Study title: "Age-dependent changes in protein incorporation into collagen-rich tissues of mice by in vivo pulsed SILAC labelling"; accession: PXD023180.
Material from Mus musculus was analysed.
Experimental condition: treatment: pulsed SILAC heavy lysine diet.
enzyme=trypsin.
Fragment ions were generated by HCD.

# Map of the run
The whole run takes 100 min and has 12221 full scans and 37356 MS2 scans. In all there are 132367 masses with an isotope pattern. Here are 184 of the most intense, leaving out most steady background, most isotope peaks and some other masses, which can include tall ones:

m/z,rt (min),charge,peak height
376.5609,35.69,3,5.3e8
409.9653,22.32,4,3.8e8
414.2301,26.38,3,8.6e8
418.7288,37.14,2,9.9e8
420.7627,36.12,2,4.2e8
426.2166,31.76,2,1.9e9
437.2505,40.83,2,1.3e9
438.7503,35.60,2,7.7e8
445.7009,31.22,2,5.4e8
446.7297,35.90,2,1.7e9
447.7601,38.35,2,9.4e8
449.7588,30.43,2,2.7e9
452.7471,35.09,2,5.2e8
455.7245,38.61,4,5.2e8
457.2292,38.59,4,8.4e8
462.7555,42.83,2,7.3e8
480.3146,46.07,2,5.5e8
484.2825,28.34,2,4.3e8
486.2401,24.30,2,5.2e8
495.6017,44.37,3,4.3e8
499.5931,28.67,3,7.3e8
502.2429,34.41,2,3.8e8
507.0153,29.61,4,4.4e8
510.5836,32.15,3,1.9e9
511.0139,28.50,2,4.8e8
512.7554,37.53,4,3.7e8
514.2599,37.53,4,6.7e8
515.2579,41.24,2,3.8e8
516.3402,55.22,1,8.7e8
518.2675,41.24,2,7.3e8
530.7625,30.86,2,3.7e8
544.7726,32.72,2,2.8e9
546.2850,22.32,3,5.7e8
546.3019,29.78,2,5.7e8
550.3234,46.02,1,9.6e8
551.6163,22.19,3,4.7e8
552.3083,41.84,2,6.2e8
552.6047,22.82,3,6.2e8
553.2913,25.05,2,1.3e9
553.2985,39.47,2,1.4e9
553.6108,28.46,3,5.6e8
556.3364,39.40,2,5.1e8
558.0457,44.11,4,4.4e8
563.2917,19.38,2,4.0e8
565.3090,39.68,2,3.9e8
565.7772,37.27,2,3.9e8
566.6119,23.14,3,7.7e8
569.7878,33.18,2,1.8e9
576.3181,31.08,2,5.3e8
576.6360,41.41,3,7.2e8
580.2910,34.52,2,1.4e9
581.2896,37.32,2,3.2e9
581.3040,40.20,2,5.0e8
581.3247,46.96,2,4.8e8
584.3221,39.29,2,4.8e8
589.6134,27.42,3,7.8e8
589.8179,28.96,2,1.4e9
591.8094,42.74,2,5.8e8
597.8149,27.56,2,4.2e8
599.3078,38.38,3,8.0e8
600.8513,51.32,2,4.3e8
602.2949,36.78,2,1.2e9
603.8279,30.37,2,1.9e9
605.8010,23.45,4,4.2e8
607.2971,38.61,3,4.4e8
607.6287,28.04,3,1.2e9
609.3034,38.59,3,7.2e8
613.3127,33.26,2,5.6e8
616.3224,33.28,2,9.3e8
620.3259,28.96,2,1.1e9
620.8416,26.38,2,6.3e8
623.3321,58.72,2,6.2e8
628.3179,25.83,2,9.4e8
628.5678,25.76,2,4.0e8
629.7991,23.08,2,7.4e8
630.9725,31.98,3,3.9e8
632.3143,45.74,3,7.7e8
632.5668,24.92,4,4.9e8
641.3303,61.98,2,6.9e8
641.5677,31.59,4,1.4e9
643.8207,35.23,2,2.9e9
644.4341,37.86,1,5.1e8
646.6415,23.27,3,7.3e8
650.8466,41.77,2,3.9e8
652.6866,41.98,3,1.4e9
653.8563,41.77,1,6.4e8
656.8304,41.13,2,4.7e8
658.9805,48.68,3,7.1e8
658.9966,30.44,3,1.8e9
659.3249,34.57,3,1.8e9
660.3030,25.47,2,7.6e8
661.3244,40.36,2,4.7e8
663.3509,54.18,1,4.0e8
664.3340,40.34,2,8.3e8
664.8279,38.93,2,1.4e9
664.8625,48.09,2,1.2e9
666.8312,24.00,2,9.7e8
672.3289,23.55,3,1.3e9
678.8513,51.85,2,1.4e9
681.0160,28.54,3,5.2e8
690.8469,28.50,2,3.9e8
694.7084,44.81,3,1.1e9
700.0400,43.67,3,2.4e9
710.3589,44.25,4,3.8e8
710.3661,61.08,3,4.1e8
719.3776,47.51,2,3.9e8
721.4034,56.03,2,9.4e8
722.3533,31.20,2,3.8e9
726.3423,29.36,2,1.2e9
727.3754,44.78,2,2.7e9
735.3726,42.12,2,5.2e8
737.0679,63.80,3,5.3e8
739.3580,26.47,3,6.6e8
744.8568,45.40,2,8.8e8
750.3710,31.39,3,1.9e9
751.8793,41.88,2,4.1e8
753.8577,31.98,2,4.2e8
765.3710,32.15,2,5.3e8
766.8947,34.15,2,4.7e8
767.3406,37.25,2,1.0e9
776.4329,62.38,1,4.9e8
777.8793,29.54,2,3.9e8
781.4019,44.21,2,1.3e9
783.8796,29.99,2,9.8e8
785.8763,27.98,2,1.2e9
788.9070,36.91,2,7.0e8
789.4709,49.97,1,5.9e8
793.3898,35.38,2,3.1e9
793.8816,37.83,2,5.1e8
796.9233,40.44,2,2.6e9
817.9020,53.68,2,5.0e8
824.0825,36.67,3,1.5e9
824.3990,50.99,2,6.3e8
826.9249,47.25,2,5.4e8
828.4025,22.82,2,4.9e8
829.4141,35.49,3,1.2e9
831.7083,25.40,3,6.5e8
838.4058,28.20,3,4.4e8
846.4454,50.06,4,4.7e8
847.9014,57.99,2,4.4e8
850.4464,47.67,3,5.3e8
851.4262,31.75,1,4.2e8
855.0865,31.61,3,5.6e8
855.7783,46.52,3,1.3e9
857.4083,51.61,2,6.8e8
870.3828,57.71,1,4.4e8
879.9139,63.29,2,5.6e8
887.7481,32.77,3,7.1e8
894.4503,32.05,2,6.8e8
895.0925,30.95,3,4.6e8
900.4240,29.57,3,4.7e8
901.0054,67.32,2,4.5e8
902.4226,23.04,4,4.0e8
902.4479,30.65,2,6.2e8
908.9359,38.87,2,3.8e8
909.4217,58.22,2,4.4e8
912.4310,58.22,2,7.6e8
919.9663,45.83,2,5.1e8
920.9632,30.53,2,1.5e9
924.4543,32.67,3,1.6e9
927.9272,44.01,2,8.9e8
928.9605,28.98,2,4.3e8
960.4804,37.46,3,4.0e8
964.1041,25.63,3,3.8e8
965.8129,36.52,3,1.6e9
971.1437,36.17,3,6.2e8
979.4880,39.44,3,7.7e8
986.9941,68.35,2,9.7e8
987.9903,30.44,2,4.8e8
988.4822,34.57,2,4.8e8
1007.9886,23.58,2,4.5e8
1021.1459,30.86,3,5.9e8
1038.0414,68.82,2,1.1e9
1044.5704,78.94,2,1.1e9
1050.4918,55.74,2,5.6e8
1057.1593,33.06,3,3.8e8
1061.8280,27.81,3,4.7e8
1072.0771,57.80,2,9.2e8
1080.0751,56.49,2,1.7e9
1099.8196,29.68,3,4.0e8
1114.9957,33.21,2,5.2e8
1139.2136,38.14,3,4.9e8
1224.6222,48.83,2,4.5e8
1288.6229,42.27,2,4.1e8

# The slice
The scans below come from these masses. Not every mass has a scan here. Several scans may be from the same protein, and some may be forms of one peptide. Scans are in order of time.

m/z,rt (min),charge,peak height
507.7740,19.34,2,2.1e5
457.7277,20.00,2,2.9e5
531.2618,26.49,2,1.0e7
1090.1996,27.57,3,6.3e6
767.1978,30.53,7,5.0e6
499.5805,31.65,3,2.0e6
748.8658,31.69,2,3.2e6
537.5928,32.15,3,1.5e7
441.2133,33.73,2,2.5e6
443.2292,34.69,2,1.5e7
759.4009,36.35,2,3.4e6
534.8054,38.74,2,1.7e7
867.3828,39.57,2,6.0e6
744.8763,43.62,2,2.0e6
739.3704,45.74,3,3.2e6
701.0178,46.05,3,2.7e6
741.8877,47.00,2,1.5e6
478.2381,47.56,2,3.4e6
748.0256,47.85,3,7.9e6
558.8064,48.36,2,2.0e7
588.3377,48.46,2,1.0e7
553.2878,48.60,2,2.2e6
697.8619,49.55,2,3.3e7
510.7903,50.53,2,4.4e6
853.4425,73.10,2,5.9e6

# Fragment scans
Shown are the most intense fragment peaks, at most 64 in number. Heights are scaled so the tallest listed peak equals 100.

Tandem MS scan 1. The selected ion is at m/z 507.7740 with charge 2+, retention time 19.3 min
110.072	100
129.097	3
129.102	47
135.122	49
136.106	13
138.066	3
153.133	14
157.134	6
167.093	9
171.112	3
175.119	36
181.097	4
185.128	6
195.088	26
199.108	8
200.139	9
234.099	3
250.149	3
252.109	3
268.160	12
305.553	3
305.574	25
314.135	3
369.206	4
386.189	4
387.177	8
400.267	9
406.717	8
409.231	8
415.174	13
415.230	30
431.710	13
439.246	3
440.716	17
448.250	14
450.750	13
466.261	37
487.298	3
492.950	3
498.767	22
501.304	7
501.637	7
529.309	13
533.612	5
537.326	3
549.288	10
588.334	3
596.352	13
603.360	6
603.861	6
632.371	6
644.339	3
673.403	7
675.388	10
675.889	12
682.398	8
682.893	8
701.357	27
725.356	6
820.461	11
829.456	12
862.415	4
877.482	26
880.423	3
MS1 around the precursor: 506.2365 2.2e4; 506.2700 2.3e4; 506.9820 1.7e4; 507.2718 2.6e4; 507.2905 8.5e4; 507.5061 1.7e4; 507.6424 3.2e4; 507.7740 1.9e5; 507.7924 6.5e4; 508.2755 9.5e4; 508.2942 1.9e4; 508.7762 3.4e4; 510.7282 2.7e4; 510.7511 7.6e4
Ion assignments: 153.133 -> y1 +K[+6.0201], 268.160 -> y2 +D, 369.206 -> y3 +T, 466.261 -> y4 +P, 820.461 -> y7 +GYK[+6.0201], 877.482 -> y8 +G, 439.246 -> y8^2+, 195.088 -> b2 +HG, 252.109 -> b3 +G, 415.174 -> b4 +Y, 549.288 -> b5 +K[+6.0201], 862.415 -> b8 +PTD, 431.710 -> b8^2+, 135.122 -> y1-H2O, 136.106 -> y1-NH3, 250.149 -> y2-H2O, 448.250 -> y4-H2O, 234.099 -> b3-H2O, 167.093 -> a2, 387.177 -> a4, 498.767 -> precursor-H2O^2+, 171.112 -> int. PT-CO, 181.097 -> int. PT-H2O, 199.108 -> int. PT, 314.135 -> int. PTD, 110.072 -> immonium H
Putative peptide: HGGYK[+6.0201]PTDK[+6.0201], probability 0.99
Protein: Creatine kinase M-type (Ckm, P07310)

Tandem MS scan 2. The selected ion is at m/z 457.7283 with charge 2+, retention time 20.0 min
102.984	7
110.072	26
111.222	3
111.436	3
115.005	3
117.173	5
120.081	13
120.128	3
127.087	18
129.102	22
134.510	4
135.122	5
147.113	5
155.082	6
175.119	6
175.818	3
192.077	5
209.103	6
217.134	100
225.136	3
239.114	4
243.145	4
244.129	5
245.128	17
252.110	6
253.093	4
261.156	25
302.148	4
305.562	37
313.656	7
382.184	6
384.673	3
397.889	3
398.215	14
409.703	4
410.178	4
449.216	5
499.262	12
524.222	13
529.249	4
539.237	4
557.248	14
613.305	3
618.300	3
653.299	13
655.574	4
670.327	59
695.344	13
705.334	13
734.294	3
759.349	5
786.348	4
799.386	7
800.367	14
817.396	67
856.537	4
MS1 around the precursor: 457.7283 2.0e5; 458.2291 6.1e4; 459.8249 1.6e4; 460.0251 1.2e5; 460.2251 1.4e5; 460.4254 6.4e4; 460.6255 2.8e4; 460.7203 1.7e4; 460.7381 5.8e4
Ion assignments: 147.113 -> y1 +K, 261.156 -> y2 +N, 398.215 -> y3 +H, 499.262 -> y4 +T, 613.305 -> y5 +N, 670.327 -> y6 +G, 817.396 -> y7 +F, 245.128 -> b2 +PF, 302.148 -> b3 +G, 384.673 -> b7^2+, 129.102 -> y1-H2O, 243.145 -> y2-H2O, 244.129 -> y2-NH3, 653.299 -> y6-NH3, 799.386 -> y7-H2O, 800.367 -> y7-NH3, 217.134 -> a2, 449.216 -> precursor-NH3^2+, 239.114 -> int. TH, 252.110 -> int. HN, 410.178 -> int. GNTH, 110.072 -> immonium H, 120.081 -> immonium F
Putative peptide: PFGNTHNK, probability 0.99
Protein: Creatine kinase M-type (Ckm, P07310)

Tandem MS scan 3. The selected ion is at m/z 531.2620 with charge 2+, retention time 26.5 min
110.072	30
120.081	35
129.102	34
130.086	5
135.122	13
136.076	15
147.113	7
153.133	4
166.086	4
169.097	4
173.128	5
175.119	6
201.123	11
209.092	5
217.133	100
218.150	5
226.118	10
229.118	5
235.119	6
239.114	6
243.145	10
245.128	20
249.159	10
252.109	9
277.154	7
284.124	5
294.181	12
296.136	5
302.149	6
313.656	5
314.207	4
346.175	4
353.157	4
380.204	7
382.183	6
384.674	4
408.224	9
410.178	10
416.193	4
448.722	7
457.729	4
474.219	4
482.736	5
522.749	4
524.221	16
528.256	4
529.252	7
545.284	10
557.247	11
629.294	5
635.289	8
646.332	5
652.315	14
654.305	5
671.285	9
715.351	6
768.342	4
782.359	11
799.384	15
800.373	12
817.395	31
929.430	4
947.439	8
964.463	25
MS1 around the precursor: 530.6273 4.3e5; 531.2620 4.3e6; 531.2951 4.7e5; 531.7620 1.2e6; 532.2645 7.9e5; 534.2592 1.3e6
Against scan 2, this peptide measures about 147.07 Da heavier. Shared peaks include that scan's b2, b3 and b7^2+. Shifted by that mass: that scan's y1 to 294.181 (y2 here), y2 to 408.224 (y3 here), y3 to 545.284 (y4 here), y4 to 646.332 (y5 here), y6 to 817.395 (y7 here).
Ion assignments: 166.086 -> y1 +F, 294.181 -> y2 +K, 408.224 -> y3 +N, 545.284 -> y4 +H, 646.332 -> y5 +T, 817.395 -> y7 +GN, 964.463 -> y8 +F, 482.736 -> y8^2+, 245.128 -> b2 +PF, 302.149 -> b3 +G, 416.193 -> b4 +N, 654.305 -> b6 +TH, 768.342 -> b7 +N, 384.674 -> b7^2+, 448.722 -> b8^2+ +K, 277.154 -> y2-NH3, 528.256 -> y4-NH3, 799.384 -> y7-H2O, 800.373 -> y7-NH3, 947.439 -> y8-NH3, 474.219 -> y8-NH3^2+, 217.133 -> a2, 522.749 -> precursor-NH3^2+, 239.114 -> int. TH, 243.145 -> int. NK, 252.109 -> int. HN, 353.157 -> int. NTH, 380.204 -> int. HNK, 410.178 -> int. GNTH, 110.072 -> immonium H, 120.081 -> immonium F
Putative peptide: PFGNTHNKF, probability 0.99
Protein: Creatine kinase M-type (Ckm, P07310)

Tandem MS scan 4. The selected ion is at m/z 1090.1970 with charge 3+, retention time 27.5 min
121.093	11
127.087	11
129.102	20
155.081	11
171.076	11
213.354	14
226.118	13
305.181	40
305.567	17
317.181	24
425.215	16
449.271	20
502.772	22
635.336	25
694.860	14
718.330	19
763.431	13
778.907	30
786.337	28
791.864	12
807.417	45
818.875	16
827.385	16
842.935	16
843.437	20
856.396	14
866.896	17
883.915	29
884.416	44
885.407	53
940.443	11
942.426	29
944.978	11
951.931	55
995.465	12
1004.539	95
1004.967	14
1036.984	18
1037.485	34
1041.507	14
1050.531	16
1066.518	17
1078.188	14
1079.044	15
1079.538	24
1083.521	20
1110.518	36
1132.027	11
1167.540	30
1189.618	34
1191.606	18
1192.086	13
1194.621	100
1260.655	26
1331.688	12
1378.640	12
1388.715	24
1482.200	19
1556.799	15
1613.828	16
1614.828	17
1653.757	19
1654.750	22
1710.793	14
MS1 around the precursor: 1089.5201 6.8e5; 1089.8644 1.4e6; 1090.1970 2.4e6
Ion assignments: none made
Putative peptide: none found

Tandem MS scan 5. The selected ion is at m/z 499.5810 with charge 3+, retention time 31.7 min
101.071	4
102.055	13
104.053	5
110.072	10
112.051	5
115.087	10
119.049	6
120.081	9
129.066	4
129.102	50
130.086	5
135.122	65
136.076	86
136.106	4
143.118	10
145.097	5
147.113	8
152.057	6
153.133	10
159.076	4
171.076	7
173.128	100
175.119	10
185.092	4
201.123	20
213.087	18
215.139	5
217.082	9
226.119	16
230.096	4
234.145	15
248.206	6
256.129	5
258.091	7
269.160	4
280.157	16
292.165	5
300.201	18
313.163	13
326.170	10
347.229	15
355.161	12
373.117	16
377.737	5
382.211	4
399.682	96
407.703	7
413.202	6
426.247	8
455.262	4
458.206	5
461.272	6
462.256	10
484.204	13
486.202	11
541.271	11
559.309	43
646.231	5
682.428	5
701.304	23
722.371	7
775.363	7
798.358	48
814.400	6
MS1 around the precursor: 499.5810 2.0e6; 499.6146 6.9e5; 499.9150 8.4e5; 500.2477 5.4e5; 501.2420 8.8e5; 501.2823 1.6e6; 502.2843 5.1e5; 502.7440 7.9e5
Ion assignments: 147.113 -> y1 +K, 234.145 -> y2 +S, 347.229 -> y3 +L, 462.256 -> y4 +D, 559.309 -> y5 +P, 280.157 -> y5^2+, 722.371 -> y6 +Y, 292.165 -> b2 +YK, 775.363 -> b6, 129.102 -> y1-H2O, 130.086 -> y1-NH3, 326.170 -> int. PDL, 355.161 -> int. PQE, 413.202 -> int. PDLS, 484.204 -> int. PQEE, 101.071 -> immonium Q, 102.055 -> immonium E, 136.076 -> immonium Y
Putative peptide: YKPQEEYPDLSK, probability 0.99
Protein: Creatine kinase M-type (Ckm, P07310)

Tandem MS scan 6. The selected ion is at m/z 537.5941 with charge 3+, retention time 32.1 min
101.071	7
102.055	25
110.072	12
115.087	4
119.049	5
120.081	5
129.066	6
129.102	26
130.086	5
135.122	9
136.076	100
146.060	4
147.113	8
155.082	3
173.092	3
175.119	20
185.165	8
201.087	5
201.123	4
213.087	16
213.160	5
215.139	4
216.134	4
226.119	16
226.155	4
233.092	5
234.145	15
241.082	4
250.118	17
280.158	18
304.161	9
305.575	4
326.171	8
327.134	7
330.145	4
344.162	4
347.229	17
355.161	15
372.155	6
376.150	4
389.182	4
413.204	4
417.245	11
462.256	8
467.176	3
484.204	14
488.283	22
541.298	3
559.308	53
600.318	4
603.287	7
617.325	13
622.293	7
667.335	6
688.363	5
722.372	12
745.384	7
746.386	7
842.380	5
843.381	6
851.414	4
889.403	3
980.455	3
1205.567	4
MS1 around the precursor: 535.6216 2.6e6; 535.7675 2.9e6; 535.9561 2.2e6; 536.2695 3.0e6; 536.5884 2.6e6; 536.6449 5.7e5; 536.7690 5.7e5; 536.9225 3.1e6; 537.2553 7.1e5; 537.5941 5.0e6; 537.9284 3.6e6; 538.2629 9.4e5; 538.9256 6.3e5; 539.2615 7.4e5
Against scan 5, the neutral mass is about 114.04 Da heavier. Recurring here: that scan's y1, y2, y3, y4, y5, y5^2+ and y6. Moved by the same mass: scan 5's b6 to 889.403 (b7 here).
Ion assignments: 147.113 -> y1 +K, 234.145 -> y2 +S, 347.229 -> y3 +L, 462.256 -> y4 +D, 559.308 -> y5 +P, 280.158 -> y5^2+, 722.372 -> y6 +Y, 851.414 -> y7 +E, 980.455 -> y8 +E, 1205.567 -> y10 +PQ, 603.287 -> y10^2+, 667.335 -> y11^2+ +K, 889.403 -> b7, 129.102 -> y1-H2O, 130.086 -> y1-NH3, 216.134 -> y2-H2O, 541.298 -> y5-H2O, 389.182 -> b3-NH3, 250.118 -> a2, 201.123 -> int. LS, 213.087 -> int. PD, 226.119 -> int. PQ, 226.155 -> int. KP, 326.171 -> int. PDL, 355.161 -> int. PQE, 376.150 -> int. YPD, 413.204 -> int. PDLS, 484.204 -> int. PQEE, 101.071 -> immonium Q, 102.055 -> immonium E, 136.076 -> immonium Y
Putative peptide: NYKPQEEYPDLSK, probability 0.99
Protein: Creatine kinase M-type (Ckm, P07310)

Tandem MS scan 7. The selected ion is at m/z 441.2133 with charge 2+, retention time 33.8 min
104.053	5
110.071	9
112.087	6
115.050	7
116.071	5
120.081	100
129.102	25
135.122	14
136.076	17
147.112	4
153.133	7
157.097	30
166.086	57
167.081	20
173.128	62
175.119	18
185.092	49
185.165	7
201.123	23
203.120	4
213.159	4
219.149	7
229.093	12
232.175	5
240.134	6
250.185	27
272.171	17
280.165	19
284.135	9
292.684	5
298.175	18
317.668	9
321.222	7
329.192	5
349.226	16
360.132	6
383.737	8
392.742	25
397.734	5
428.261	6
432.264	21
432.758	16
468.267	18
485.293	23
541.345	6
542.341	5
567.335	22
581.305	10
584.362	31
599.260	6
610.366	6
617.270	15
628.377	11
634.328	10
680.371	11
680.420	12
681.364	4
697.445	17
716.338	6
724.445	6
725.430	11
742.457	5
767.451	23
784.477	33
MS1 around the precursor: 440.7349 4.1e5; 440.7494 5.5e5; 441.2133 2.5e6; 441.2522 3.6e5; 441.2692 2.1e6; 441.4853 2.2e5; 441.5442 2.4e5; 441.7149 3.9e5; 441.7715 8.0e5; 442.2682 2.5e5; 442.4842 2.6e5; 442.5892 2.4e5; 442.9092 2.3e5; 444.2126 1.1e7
Ion assignments: 166.086 -> y1 +F, 115.050 -> b2 +GG, 229.093 -> b3 +N, 360.132 -> b4 +M, 617.270 -> b6 +KE, 716.338 -> b7 +V, 599.260 -> b6-H2O, 104.053 -> immonium M, 120.081 -> immonium F
Putative peptide: GGNMKEVF, probability 0.65
Protein: Creatine kinase M-type (Ckm, P07310) (or a close relative), if the peptide is right

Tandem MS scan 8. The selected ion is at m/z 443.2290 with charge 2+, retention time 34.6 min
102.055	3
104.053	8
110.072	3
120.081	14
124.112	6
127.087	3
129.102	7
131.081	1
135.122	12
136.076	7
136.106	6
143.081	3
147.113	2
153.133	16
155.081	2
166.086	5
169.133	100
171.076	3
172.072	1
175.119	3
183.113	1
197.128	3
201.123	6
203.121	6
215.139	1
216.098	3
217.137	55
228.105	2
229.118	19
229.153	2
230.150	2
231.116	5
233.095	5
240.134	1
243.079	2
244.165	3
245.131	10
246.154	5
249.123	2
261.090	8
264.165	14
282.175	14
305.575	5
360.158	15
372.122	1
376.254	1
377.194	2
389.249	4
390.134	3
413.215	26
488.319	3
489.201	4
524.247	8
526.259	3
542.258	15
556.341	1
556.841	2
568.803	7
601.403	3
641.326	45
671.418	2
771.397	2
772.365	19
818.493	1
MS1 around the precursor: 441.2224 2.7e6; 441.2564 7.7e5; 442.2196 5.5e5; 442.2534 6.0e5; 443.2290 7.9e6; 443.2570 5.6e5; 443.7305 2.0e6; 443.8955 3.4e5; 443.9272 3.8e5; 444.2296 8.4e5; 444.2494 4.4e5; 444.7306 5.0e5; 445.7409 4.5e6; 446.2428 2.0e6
Ion assignments: 153.133 -> y1 +K[+6.0201], 282.175 -> y2 +E, 413.215 -> y3 +M, 542.258 -> y4 +E, 641.326 -> y5 +V, 772.365 -> y6 +M, 245.131 -> b2 +LM, 135.122 -> y1-H2O, 136.106 -> y1-NH3, 264.165 -> y2-H2O, 524.247 -> y4-H2O, 217.137 -> a2, 201.123 -> int. VE-CO, 203.121 -> int. MV-CO, 229.118 -> int. VE, 231.116 -> int. MV, 233.095 -> int. EM-CO, 243.079 -> int. EM-H2O, 261.090 -> int. EM, 360.158 -> int. MVE, 372.122 -> int. EME-H2O, 390.134 -> int. EME, 489.201 -> int. VEME, 102.055 -> immonium E, 104.053 -> immonium M
Putative peptide: LMVEMEK[+6.0201], probability 0.99
Protein: Creatine kinase M-type (Ckm, P07310)

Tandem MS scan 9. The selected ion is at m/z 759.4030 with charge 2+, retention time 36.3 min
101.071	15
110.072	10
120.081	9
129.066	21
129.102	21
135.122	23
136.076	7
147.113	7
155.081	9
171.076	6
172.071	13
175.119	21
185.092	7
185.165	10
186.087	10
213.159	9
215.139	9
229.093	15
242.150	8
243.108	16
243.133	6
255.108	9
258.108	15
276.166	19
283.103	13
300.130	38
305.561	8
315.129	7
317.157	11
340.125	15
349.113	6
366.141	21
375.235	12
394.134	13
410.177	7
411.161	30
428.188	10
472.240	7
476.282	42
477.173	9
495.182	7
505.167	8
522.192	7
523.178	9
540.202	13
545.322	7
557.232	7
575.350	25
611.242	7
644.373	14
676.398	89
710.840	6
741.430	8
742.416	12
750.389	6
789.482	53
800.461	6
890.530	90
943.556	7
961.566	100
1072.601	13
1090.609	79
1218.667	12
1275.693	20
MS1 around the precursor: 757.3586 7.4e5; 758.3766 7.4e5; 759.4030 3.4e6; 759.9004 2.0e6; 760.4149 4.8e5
Ion assignments: 175.119 -> y1 +R, 276.166 -> y2 +T, 375.235 -> y3 +V, 476.282 -> y4 +T, 575.350 -> y5 +V, 676.398 -> y6 +T, 789.482 -> y7 +I, 890.530 -> y8 +T, 961.566 -> y9 +A, 1090.609 -> y10 +E, 1218.667 -> y11 +Q, 1275.693 -> y12 +G, 129.066 -> b2 +AG, 243.108 -> b3 +N, 300.130 -> b4 +G, 428.188 -> b5 +Q, 557.232 -> b6 +E, 943.556 -> y9-H2O, 1072.601 -> y10-H2O, 283.103 -> b4-NH3, 410.177 -> b5-H2O, 411.161 -> b5-NH3, 540.202 -> b6-NH3, 611.242 -> b7-NH3, 101.071 -> a2, 750.389 -> precursor-H2O^2+, 172.071 -> int. GN, 186.087 -> int. GQ, 215.139 -> int. TI, 229.093 -> int. GNG, 258.108 -> int. QE, 315.129 -> int. GQE
Putative peptide: AGNGQEATITVTVTR, probability 0.99
Protein: Basement membrane-specific heparan sulfate proteoglycan core protein (Hspg2, E9PZ16)

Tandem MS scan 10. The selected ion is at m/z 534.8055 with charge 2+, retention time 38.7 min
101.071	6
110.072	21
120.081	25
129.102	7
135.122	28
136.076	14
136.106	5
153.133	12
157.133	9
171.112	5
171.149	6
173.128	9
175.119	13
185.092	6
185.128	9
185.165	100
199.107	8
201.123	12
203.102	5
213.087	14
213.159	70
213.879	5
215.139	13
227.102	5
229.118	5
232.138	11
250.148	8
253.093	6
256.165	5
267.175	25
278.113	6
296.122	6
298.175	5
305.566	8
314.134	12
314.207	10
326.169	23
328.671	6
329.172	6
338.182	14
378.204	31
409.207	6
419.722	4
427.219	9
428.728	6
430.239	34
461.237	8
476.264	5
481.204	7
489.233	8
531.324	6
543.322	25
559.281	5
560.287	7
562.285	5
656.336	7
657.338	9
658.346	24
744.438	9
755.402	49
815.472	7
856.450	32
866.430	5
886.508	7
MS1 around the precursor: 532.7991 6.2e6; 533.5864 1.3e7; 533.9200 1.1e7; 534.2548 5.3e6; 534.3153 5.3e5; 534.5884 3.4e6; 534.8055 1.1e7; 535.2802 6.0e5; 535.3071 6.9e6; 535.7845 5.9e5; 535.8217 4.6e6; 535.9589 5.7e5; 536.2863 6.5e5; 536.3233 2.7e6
Ion assignments: 153.133 -> y1 +K[+6.0201], 267.175 -> y2 +N, 430.239 -> y3 +Y, 543.322 -> y4 +L, 658.346 -> y5 +D, 755.402 -> y6 +P, 378.204 -> y6^2+, 856.450 -> y7 +T, 428.728 -> y7^2+, 213.159 -> b2 +VL, 314.207 -> b3 +T, 135.122 -> y1-H2O, 136.106 -> y1-NH3, 250.148 -> y2-NH3, 419.722 -> y7-H2O^2+, 476.264 -> y8-H2O^2+, 185.165 -> a2, 171.112 -> int. TP-CO, 185.092 -> int. PD-CO, 199.107 -> int. TP, 201.123 -> int. DL-CO, 213.087 -> int. PD, 215.139 -> int. LT, 229.118 -> int. DL, 278.113 -> int. YN, 296.122 -> int. TPD-H2O, 314.134 -> int. TPD, 326.169 -> int. PDL, 427.219 -> int. LTPD, 489.233 -> int. PDLY, 136.076 -> immonium Y
Putative peptide: VLTPDLYNK[+6.0201], probability 0.99
Protein: Creatine kinase M-type (Ckm, P07310)

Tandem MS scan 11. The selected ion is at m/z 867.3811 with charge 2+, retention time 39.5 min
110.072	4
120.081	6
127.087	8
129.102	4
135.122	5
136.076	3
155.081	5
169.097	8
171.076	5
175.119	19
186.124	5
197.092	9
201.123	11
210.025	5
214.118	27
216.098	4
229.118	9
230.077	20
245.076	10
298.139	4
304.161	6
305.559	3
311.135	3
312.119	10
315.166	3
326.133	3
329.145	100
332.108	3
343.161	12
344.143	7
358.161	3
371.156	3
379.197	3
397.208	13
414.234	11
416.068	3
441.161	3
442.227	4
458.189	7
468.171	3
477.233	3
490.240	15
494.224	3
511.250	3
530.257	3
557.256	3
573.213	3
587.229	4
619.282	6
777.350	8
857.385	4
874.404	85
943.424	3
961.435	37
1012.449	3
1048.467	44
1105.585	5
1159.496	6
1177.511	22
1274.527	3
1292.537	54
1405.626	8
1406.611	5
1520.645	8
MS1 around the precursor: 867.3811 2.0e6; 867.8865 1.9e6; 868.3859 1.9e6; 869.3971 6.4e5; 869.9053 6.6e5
Ion assignments: 175.119 -> y1 +R, 304.161 -> y2 +E, 490.240 -> y3 +W, 619.282 -> y4 +E, 777.350 -> y6 +GT, 874.404 -> y7 +P, 961.435 -> y8 +S, 1048.467 -> y9 +S, 1177.511 -> y10 +E, 1292.537 -> y11 +D, 1405.626 -> y12 +I, 1520.645 -> y13 +D, 214.118 -> b2 +VN, 329.145 -> b3 +D, 442.227 -> b4 +I, 557.256 -> b5 +D, 857.385 -> y7-NH3, 943.424 -> y8-H2O, 1159.496 -> y10-H2O, 1274.527 -> y11-H2O, 197.092 -> b2-NH3, 311.135 -> b3-H2O, 312.119 -> b3-NH3, 186.124 -> a2, 414.234 -> a4, 127.087 -> int. PG-CO, 155.081 -> int. PG, 201.123 -> int. DI-CO, 229.118 -> int. DI, 230.077 -> int. ND, 245.076 -> int. DE, 332.108 -> int. DES, 343.161 -> int. NDI, 344.143 -> int. DID, 358.161 -> int. IDE, 458.189 -> int. NDID
Putative peptide: VNDIDESSPGTEWER, probability 0.99
Protein: Clathrin light chain A (Clta, O08585)

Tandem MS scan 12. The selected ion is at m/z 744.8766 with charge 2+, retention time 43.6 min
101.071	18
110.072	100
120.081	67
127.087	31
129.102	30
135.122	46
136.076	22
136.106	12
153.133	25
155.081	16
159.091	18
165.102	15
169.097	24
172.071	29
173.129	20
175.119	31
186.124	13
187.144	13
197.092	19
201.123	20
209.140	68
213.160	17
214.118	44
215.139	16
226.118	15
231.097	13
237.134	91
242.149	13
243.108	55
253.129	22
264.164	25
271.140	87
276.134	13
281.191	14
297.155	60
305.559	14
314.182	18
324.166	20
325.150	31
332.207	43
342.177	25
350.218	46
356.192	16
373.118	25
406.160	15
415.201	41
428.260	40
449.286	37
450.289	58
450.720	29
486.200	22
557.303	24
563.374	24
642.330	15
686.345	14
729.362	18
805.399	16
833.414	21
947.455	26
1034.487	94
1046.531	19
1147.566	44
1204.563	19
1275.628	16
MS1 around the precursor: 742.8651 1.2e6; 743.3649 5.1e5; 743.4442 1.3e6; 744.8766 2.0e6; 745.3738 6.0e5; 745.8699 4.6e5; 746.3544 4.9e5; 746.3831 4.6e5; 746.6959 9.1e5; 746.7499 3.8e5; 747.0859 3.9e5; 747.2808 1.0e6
Ion assignments: 153.133 -> y1 +K[+6.0201], 281.191 -> y2 +Q, 428.260 -> y3 +F, 557.303 -> y4 +E, 686.345 -> y5 +E, 833.414 -> y6 +F, 947.455 -> y7 +N, 1034.487 -> y8 +S, 1147.566 -> y9 +I, 1275.628 -> y11 +GA, 214.118 -> b2 +VN, 271.140 -> b3 +G, 342.177 -> b4 +A, 135.122 -> y1-H2O, 136.106 -> y1-NH3, 264.164 -> y2-NH3, 197.092 -> b2-NH3, 253.129 -> b3-H2O, 324.166 -> b4-H2O, 325.150 -> b4-NH3, 186.124 -> a2, 314.182 -> a4, 242.149 -> int. GAI, 243.108 -> int. NGA, 356.192 -> int. NGAI, 406.160 -> int. FEE, 101.071 -> immonium Q, 120.081 -> immonium F
Putative peptide: VNGAISNFEEFQK[+6.0201], probability 0.99
Protein: Phosphate-regulating neutral endopeptidase PHEX (Phex, P70669)

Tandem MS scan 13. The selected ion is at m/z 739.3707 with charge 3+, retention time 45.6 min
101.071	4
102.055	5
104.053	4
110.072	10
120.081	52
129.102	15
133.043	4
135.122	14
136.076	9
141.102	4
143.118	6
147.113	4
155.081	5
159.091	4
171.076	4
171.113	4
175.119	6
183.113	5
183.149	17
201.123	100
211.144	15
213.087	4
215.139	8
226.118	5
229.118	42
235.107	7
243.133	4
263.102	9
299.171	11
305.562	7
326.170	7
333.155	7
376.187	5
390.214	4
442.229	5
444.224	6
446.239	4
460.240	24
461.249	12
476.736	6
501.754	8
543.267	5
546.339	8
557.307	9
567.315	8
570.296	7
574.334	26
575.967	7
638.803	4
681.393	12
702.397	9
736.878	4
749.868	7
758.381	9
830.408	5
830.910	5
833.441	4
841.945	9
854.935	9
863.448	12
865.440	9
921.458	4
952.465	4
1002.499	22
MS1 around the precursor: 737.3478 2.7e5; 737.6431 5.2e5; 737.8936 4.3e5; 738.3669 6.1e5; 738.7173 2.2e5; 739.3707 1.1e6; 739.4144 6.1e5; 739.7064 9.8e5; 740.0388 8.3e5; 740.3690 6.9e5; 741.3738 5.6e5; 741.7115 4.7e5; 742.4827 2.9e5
Ion assignments: 147.113 -> y1 +K, 460.240 -> y4 +PTD, 865.440 -> y8, 1002.499 -> y9 +H, 501.754 -> y9^2+, 758.381 -> y13^2+, 863.448 -> y15^2+ +PI, 229.118 -> b2 +DL, 376.187 -> b3 +F, 129.102 -> y1-H2O, 442.229 -> y4-H2O, 749.868 -> y13-NH3^2+, 854.935 -> y15-NH3^2+, 201.123 -> a2, 183.149 -> int. PI-CO, 211.144 -> int. PI, 213.087 -> int. DP, 235.107 -> int. FD-CO, 263.102 -> int. FD, 326.170 -> int. DPI, 446.239 -> int. GYKP, 567.315 -> int. PIIQD, 101.071 -> immonium Q, 110.072 -> immonium H, 120.081 -> immonium F, 136.076 -> immonium Y
Putative peptide: DLFDPIIQDR[+0.9840]HGGYKPTDK, probability 0.90
Protein: Creatine kinase M-type (Ckm, P07310)

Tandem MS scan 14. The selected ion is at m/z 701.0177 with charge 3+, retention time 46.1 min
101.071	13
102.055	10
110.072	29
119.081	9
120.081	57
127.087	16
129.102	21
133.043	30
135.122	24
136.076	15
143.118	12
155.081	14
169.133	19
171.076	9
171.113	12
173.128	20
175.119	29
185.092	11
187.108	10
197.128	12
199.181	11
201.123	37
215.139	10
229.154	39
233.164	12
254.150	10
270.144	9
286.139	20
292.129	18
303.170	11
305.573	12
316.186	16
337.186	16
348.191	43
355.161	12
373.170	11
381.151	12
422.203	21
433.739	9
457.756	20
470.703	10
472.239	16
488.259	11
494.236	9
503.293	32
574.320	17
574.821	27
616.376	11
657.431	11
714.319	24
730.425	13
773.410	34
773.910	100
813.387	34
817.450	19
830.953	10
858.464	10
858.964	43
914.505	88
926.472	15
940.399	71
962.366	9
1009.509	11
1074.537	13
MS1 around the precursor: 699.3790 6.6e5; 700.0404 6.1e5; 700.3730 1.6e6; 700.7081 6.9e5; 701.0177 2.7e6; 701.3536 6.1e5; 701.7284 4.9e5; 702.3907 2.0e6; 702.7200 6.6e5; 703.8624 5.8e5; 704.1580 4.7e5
Ion assignments: 175.119 -> y1 +R, 503.293 -> y5, 616.376 -> y6 +L, 730.425 -> y7 +N, 817.450 -> y8 +S, 914.505 -> y9 +P, 457.756 -> y9^2+, 1074.537 -> y10 +C[+57.0215], 381.151 -> b3 +NEH, 494.236 -> b4 +L, 714.319 -> b6 +GY, 813.387 -> b7 +V, 926.472 -> b8 +L, 1009.509 -> b9-H2O, 102.055 -> immonium E, 110.072 -> immonium H, 133.043 -> immonium C(cam), 136.076 -> immonium Y
Putative peptide: NEHLGYVLTC[+57.0215]PSNLGTGLR, probability 0.99
Protein: Creatine kinase M-type (Ckm, P07310)

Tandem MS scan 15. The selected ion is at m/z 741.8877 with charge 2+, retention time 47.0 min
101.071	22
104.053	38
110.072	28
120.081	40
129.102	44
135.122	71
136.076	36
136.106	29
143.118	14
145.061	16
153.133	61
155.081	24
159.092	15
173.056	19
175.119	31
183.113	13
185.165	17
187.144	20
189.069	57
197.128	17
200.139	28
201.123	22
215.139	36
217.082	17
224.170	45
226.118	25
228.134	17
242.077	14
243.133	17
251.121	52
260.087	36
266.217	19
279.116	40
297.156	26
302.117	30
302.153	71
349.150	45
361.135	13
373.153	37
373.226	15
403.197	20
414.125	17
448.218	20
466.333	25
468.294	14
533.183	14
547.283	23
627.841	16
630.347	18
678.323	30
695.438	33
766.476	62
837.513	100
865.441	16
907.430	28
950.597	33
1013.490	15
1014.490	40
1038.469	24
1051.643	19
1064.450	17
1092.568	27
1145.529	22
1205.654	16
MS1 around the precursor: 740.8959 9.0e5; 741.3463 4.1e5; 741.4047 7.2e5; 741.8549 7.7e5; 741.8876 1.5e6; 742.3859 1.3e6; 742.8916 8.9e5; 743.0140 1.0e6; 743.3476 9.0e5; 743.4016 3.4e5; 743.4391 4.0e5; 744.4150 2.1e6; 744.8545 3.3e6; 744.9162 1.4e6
Ion assignments: 153.133 -> y1 +K[+6.0201], 266.217 -> y2 +L, 466.333 -> y4 +SL, 695.438 -> y6 +TQ, 766.476 -> y7 +A, 837.513 -> y8 +A, 950.597 -> y9 +L, 1051.643 -> y10 +T, 173.056 -> b2 +GD, 260.087 -> b3 +S, 533.183 -> b6 +GDT, 135.122 -> y1-H2O, 136.106 -> y1-NH3, 242.077 -> b3-H2O, 414.125 -> b5-H2O, 145.061 -> a2, 361.135 -> int. SGDT, 101.071 -> immonium Q
Putative peptide: GDSGDTLAATQSLLK[+6.0201], probability 0.99
Protein: Spectrin alpha chain, erythrocytic 1 (Spta1, P08032)

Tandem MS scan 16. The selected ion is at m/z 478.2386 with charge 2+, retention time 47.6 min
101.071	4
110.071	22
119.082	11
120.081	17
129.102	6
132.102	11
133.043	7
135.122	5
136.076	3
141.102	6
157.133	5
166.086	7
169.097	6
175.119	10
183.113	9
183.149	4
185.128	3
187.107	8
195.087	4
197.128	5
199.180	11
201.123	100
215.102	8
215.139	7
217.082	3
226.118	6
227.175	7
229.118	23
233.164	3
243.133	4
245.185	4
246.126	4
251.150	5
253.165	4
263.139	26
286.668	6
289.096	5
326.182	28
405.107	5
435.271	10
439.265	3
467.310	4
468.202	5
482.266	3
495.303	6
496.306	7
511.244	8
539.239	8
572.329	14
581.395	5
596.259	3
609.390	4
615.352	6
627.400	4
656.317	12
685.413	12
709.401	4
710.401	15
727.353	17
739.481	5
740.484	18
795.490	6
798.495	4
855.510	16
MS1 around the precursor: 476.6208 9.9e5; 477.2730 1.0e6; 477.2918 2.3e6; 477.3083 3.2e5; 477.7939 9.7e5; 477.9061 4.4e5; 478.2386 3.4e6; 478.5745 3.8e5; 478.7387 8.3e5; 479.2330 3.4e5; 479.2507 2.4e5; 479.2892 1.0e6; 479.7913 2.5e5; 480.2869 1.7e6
Ion assignments: 132.102 -> y1 +L, 326.182 -> y3 +HG, 439.265 -> y4 +I, 656.317 -> y6 +GC[+57.0215], 727.353 -> y7 +A, 229.118 -> b2 +DL, 201.123 -> a2, 289.096 -> int. AGC[+57.0215], 468.202 -> int. GC[+57.0215]IH, 110.071 -> immonium H, 133.043 -> immonium C(cam)
Putative peptide: DLAGC[+57.0215]IHGL, probability 0.98
Protein: Isocitrate dehydrogenase [NADP], mitochondrial (Idh2, P54071)

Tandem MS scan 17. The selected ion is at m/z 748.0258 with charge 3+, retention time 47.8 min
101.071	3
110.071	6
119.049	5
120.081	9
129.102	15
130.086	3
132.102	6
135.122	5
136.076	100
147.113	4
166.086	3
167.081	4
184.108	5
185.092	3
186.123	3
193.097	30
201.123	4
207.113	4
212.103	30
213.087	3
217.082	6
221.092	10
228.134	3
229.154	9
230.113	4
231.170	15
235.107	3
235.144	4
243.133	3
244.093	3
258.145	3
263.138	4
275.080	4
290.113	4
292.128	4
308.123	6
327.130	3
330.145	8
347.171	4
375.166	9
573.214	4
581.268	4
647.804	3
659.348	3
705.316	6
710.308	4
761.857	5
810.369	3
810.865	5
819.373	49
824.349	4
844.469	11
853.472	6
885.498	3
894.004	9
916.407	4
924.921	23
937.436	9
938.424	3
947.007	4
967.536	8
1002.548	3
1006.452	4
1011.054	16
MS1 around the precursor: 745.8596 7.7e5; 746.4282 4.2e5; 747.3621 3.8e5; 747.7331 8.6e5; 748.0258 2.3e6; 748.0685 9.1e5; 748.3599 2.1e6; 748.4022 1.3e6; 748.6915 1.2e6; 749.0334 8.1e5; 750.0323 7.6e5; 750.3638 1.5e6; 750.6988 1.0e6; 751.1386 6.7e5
Ion assignments: 132.102 -> y1 +L, 231.170 -> y2 +V, 217.082 -> b2 +TD, 581.268 -> b5 +LNH, 710.308 -> b6 +E, 824.349 -> b7 +N, 937.436 -> b8 +L, 647.804 -> b12^2+, 705.316 -> b13^2+ +D, 761.857 -> b14^2+ +L, 819.373 -> b15^2+ +D, 924.921 -> b17^2+ +PN, 1006.452 -> b18^2+ +Y, 810.369 -> b15-H2O^2+, 810.865 -> b15-NH3^2+, 916.407 -> b17-NH3^2+, 184.108 -> int. PN-CO, 185.092 -> int. DP-CO, 186.123 -> int. KG, 212.103 -> int. PN, 213.087 -> int. DP, 228.134 -> int. LN, 235.144 -> int. YV-CO, 244.093 -> int. EN, 263.138 -> int. YV, 327.130 -> int. DPN, 375.166 -> int. PNY, 110.071 -> immonium H, 136.076 -> immonium Y
Putative peptide: TDLNHENLKGGDDLDPNYVL, probability 0.99
Protein: Creatine kinase M-type (Ckm, P07310)

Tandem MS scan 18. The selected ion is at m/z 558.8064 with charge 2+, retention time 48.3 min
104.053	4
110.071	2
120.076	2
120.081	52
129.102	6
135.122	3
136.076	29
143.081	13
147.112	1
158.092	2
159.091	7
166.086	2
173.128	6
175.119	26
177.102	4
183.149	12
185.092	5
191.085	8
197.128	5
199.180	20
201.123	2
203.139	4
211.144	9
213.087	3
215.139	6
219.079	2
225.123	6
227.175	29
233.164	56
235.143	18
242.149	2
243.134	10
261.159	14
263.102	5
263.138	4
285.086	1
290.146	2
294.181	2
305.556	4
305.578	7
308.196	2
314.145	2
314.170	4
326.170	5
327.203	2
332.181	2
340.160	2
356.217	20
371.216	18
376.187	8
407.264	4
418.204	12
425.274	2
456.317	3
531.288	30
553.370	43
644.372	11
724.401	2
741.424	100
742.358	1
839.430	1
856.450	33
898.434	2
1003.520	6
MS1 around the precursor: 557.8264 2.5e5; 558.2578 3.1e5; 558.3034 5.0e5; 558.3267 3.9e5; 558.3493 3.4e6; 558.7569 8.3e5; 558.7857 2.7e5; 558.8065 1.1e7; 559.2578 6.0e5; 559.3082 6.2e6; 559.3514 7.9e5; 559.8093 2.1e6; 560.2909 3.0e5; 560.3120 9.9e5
Ion assignments: 175.119 -> y1 +R, 290.146 -> y2 +D, 418.204 -> y3 +Q, 531.288 -> y4 +I, 644.372 -> y5 +I, 741.424 -> y6 +P, 371.216 -> y6^2+, 856.450 -> y7 +D, 1003.520 -> y8 +F, 261.159 -> b2 +LF, 376.187 -> b3 +D, 158.092 -> y1-NH3, 724.401 -> y6-NH3, 839.430 -> y7-NH3, 233.164 -> a2, 183.149 -> int. PI-CO, 185.092 -> int. DP-CO, 199.180 -> int. II-CO, 211.144 -> int. PI, 213.087 -> int. DP, 227.175 -> int. II, 242.149 -> int. IQ, 263.102 -> int. FD, 326.170 -> int. DPI, 120.081 -> immonium F
Putative peptide: LFDPIIQDR, probability 0.99
Protein: Creatine kinase M-type (Ckm, P07310)

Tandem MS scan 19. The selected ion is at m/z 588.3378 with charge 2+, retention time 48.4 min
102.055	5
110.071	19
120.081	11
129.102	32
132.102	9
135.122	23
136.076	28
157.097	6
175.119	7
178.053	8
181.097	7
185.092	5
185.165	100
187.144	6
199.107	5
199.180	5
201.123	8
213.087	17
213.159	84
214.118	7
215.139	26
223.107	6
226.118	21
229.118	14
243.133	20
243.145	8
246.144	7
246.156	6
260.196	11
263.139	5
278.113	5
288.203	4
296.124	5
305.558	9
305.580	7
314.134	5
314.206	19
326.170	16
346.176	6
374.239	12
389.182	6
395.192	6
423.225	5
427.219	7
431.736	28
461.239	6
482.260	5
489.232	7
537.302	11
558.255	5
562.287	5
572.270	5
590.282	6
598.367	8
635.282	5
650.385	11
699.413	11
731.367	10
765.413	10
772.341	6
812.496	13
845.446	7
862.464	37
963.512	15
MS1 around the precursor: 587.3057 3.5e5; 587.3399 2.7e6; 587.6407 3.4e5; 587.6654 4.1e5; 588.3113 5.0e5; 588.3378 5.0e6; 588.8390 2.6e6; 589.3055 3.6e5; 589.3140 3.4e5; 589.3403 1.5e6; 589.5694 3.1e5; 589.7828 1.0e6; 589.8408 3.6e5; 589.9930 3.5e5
Against scan 10, this peptide measures about 107.06 Da heavier. Shared peaks include that scan's b2 and b3. Moved by the same mass: that scan's y1 to 260.196 (y2 here), y2 to 374.239 (y3 here), y3 to 537.302 (y4 here), y4 to 650.385 (y5 here), y5 to 765.413 (y6 here).
Ion assignments: 132.102 -> y1 +L, 260.196 -> y2 +K, 374.239 -> y3 +N, 537.302 -> y4 +Y, 650.385 -> y5 +L, 765.413 -> y6 +D, 862.464 -> y7 +P, 431.736 -> y7^2+, 963.512 -> y8 +T, 482.260 -> y8^2+, 213.159 -> b2 +VL, 314.206 -> b3 +T, 845.446 -> y7-NH3, 423.225 -> y7-NH3^2+, 185.165 -> a2, 181.097 -> int. TP-H2O, 185.092 -> int. PD-CO, 187.144 -> int. LT-CO, 199.107 -> int. TP, 201.123 -> int. DL-CO, 213.087 -> int. PD, 215.139 -> int. LT, 229.118 -> int. DL, 243.145 -> int. NK, 278.113 -> int. YN, 296.124 -> int. TPD-H2O, 314.134 -> int. TPD, 326.170 -> int. PDL, 427.219 -> int. LTPD, 489.232 -> int. PDLY, 731.367 -> int. PDLYNK, 136.076 -> immonium Y
Putative peptide: VLTPDLYNKL, probability 0.99
Protein: Creatine kinase M-type (Ckm, P07310)

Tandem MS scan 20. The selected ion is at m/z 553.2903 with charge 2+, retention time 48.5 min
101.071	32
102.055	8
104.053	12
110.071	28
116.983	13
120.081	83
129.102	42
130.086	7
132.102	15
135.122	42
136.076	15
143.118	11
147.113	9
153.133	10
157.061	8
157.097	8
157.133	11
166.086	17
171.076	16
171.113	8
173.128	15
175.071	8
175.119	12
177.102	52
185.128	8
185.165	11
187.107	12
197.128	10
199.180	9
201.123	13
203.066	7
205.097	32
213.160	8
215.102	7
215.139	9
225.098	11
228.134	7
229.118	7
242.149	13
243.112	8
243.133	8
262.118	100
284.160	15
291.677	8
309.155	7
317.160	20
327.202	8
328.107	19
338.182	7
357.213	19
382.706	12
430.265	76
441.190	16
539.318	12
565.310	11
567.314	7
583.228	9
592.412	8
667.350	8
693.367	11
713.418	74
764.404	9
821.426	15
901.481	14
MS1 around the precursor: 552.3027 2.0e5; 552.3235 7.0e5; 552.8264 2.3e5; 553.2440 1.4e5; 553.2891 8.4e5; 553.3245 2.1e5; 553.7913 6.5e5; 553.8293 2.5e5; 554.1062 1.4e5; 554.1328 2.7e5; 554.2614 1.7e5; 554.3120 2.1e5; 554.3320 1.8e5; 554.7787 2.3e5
Ion assignments: 147.113 -> y1 +K, 430.265 -> y4 +P[+15.9949]GL, 713.418 -> y7 +P[+15.9949]GL, 357.213 -> y7^2+, 901.481 -> y9 +GM, 205.097 -> b2 +GF, 262.118 -> b3 +G, 129.102 -> y1-H2O, 130.086 -> y1-NH3, 177.102 -> a2, 143.118 -> int. GL-CO, 171.076 -> int. P[+15.9949]G, 171.113 -> int. GL, 284.160 -> int. P[+15.9949]GL, 567.314 -> int. P[+15.9949]GLP[+15.9949]GL, 104.053 -> immonium M, 120.081 -> immonium F
Putative peptide: GFGMP[+15.9949]GLP[+15.9949]GLK, probability 0.50
Protein: Collagen alpha-1(VIII) chain (Col8a1, Q00780), if the peptide is right

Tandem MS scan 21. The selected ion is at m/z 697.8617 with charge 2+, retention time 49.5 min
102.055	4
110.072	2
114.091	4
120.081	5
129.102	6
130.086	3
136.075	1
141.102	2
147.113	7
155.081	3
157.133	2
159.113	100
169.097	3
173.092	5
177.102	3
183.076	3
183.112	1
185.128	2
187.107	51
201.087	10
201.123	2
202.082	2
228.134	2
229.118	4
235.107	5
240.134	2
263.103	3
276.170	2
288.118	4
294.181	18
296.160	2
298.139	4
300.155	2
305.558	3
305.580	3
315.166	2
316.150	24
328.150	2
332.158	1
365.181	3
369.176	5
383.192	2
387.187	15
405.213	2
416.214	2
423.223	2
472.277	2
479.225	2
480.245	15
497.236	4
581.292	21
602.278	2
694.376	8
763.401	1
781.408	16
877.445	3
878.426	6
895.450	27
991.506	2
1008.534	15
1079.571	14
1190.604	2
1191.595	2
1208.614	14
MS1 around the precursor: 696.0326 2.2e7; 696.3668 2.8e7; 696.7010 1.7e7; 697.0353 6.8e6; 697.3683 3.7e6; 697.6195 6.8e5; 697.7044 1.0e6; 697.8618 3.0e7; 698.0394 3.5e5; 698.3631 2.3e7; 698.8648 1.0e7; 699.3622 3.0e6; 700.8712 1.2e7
Ion assignments: 147.113 -> y1 +K, 294.181 -> y2 +F, 423.223 -> y3 +E, 480.245 -> y4 +G, 581.292 -> y5 +T, 694.376 -> y6 +L, 781.408 -> y7 +S, 895.450 -> y8 +N, 1008.534 -> y9 +L, 1079.571 -> y10 +A, 1208.614 -> y11 +E, 187.107 -> b2 +SV, 316.150 -> b3 +E, 387.187 -> b4 +A, 129.102 -> y1-H2O, 130.086 -> y1-NH3, 276.170 -> y2-H2O, 405.213 -> y3-H2O, 763.401 -> y7-H2O, 877.445 -> y8-H2O, 878.426 -> y8-NH3, 991.506 -> y9-NH3, 1190.604 -> y11-H2O, 1191.595 -> y11-NH3, 169.097 -> b2-H2O, 298.139 -> b3-H2O, 369.176 -> b4-H2O, 159.113 -> a2, 157.133 -> int. AL-CO, 173.092 -> int. EA-CO, 183.076 -> int. EA-H2O, 183.112 -> int. SL-H2O, 185.128 -> int. AL, 201.087 -> int. EA, 201.123 -> int. SL, 202.082 -> int. NS, 228.134 -> int. LN, 229.118 -> int. VE, 288.118 -> int. TGE, 300.155 -> int. VEA, 315.166 -> int. LNS, 416.214 -> int. NSLT, 102.055 -> immonium E, 120.081 -> immonium F
Putative peptide: SVEALNSLTGEFK, probability 0.99
Protein: Creatine kinase M-type (Ckm, P07310)

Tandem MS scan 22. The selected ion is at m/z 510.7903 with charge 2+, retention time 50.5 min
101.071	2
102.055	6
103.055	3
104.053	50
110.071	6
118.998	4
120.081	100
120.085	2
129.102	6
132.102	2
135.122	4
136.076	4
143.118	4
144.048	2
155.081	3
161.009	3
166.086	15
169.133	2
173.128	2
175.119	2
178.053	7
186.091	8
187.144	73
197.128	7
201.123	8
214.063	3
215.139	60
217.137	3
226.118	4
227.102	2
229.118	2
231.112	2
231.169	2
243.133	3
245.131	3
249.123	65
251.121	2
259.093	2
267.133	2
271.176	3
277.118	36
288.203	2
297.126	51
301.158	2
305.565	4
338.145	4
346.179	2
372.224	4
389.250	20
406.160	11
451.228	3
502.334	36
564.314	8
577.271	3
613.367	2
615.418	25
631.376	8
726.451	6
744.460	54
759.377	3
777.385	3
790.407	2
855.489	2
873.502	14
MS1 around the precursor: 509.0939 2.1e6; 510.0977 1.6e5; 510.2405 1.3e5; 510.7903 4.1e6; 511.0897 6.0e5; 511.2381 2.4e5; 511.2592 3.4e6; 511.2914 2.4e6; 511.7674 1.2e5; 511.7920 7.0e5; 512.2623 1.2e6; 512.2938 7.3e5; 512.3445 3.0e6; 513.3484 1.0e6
Ion assignments: 132.102 -> y1 +L, 288.203 -> y2 +R, 389.250 -> y3 +T, 502.334 -> y4 +L, 615.418 -> y5 +I, 744.460 -> y6 +E, 873.502 -> y7 +E, 277.118 -> b2 +FE, 406.160 -> b3 +E, 271.176 -> y2-NH3, 372.224 -> y3-NH3, 726.451 -> y6-H2O, 855.489 -> y7-H2O, 249.123 -> a2, 187.144 -> int. LT-CO, 197.128 -> int. LT-H2O, 215.139 -> int. LT, 243.133 -> int. EI, 259.093 -> int. EE, 102.055 -> immonium E, 120.081 -> immonium F
Putative peptide: FEEILTRL, probability 0.99
Protein: Creatine kinase M-type (Ckm, P07310)

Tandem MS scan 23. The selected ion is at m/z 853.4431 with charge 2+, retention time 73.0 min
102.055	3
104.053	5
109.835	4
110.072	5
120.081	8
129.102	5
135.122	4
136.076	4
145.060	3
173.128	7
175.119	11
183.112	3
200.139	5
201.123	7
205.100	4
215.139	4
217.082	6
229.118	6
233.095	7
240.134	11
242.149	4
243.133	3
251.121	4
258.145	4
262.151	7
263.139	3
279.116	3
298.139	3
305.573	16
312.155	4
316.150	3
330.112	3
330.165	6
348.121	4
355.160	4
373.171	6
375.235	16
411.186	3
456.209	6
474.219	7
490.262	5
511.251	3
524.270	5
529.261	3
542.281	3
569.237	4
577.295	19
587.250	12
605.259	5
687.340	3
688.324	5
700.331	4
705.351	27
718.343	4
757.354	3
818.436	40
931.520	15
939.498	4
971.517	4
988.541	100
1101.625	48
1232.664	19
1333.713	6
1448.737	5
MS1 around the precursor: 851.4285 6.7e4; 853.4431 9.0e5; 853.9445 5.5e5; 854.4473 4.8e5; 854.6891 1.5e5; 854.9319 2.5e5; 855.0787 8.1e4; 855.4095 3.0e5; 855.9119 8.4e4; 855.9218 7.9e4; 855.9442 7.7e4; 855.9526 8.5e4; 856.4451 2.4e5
Ion assignments: 175.119 -> y1 +R, 262.151 -> y2 +S, 375.235 -> y3 +L, 490.262 -> y4 +D, 577.295 -> y5 +S, 705.351 -> y6 +Q, 818.436 -> y7 +L, 931.520 -> y8 +L, 988.541 -> y9 +G, 1101.625 -> y10 +L, 1232.664 -> y11 +M, 1333.713 -> y12 +T, 1448.737 -> y13 +D, 145.060 -> b2 +GS, 258.145 -> b3 +L, 373.171 -> b4 +D, 474.219 -> b5 +T, 605.259 -> b6 +M, 718.343 -> b7 +L, 687.340 -> y6-H2O, 688.324 -> y6-NH3, 971.517 -> y9-NH3, 240.134 -> b3-H2O, 355.160 -> b4-H2O, 456.209 -> b5-H2O, 587.250 -> b6-H2O, 700.331 -> b7-H2O, 757.354 -> b8-H2O, 173.128 -> int. SL-CO, 183.112 -> int. SL-H2O, 201.123 -> int. SL, 205.100 -> int. TM-CO, 217.082 -> int. DT, 229.118 -> int. LD, 233.095 -> int. TM, 242.149 -> int. LQ, 298.139 -> int. SLD-H2O, 312.155 -> int. LDT-H2O, 316.150 -> int. SLD, 330.112 -> int. DTM-H2O, 330.165 -> int. LDT, 348.121 -> int. DTM, 104.053 -> immonium M
Putative peptide: GSLDTMLGLLQSDLSR, probability 0.99
Protein: Transforming growth factor beta-1-induced transcript 1 protein (Tgfb1i1, Q62219)

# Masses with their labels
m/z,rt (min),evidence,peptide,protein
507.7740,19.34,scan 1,HGGYK[+6.0201]PTDK[+6.0201],Ckm
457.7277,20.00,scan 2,PFGNTHNK,Ckm
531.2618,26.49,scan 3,PFGNTHNKF,Ckm
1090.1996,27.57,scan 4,unassigned,-
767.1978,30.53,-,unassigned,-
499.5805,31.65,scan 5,YKPQEEYPDLSK,Ckm
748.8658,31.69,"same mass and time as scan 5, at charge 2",YKPQEEYPDLSK,Ckm
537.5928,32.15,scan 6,NYKPQEEYPDLSK,Ckm
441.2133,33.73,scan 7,GGNMKEVF (uncertain),"Ckm (or a close relative), if the peptide is right"
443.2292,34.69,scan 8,LMVEMEK[+6.0201],Ckm
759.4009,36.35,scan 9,AGNGQEATITVTVTR,Hspg2
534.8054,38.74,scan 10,VLTPDLYNK[+6.0201],Ckm
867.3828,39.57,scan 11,VNDIDESSPGTEWER,Clta
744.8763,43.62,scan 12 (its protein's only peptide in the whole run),VNGAISNFEEFQK[+6.0201],Phex (rests on one peptide)
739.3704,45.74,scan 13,DLFDPIIQDR[+0.9840]HGGYKPTDK,Ckm
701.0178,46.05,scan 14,NEHLGYVLTC[+57.0215]PSNLGTGLR,Ckm
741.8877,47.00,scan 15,GDSGDTLAATQSLLK[+6.0201],Spta1
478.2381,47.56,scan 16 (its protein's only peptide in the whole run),DLAGC[+57.0215]IHGL,Idh2 (rests on one peptide)
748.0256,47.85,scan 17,TDLNHENLKGGDDLDPNYVL,Ckm
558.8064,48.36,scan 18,LFDPIIQDR,Ckm
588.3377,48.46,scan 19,VLTPDLYNKL,Ckm
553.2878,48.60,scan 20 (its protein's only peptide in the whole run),GFGMP[+15.9949]GLP[+15.9949]GLK (uncertain),"Col8a1, if the peptide is right (rests on one peptide)"
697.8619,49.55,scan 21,SVEALNSLTGEFK,Ckm
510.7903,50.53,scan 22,FEEILTRL,Ckm
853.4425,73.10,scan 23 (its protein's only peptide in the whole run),GSLDTMLGLLQSDLSR,Tgfb1i1 (rests on one peptide)

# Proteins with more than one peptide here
- Scans 1, 2, 3, 5, 6, 8, 10, 13, 14, 17, 18, 19, 21 and 22: 14 peptides of Creatine kinase M-type (Ckm, P07310). These scans cover residues 2-10, 13-25, 33-42, 87-105, 108-127, 158-170, 274-292, 308-315 and 359-365 of its 381 residues. Scan 7 may belong here too.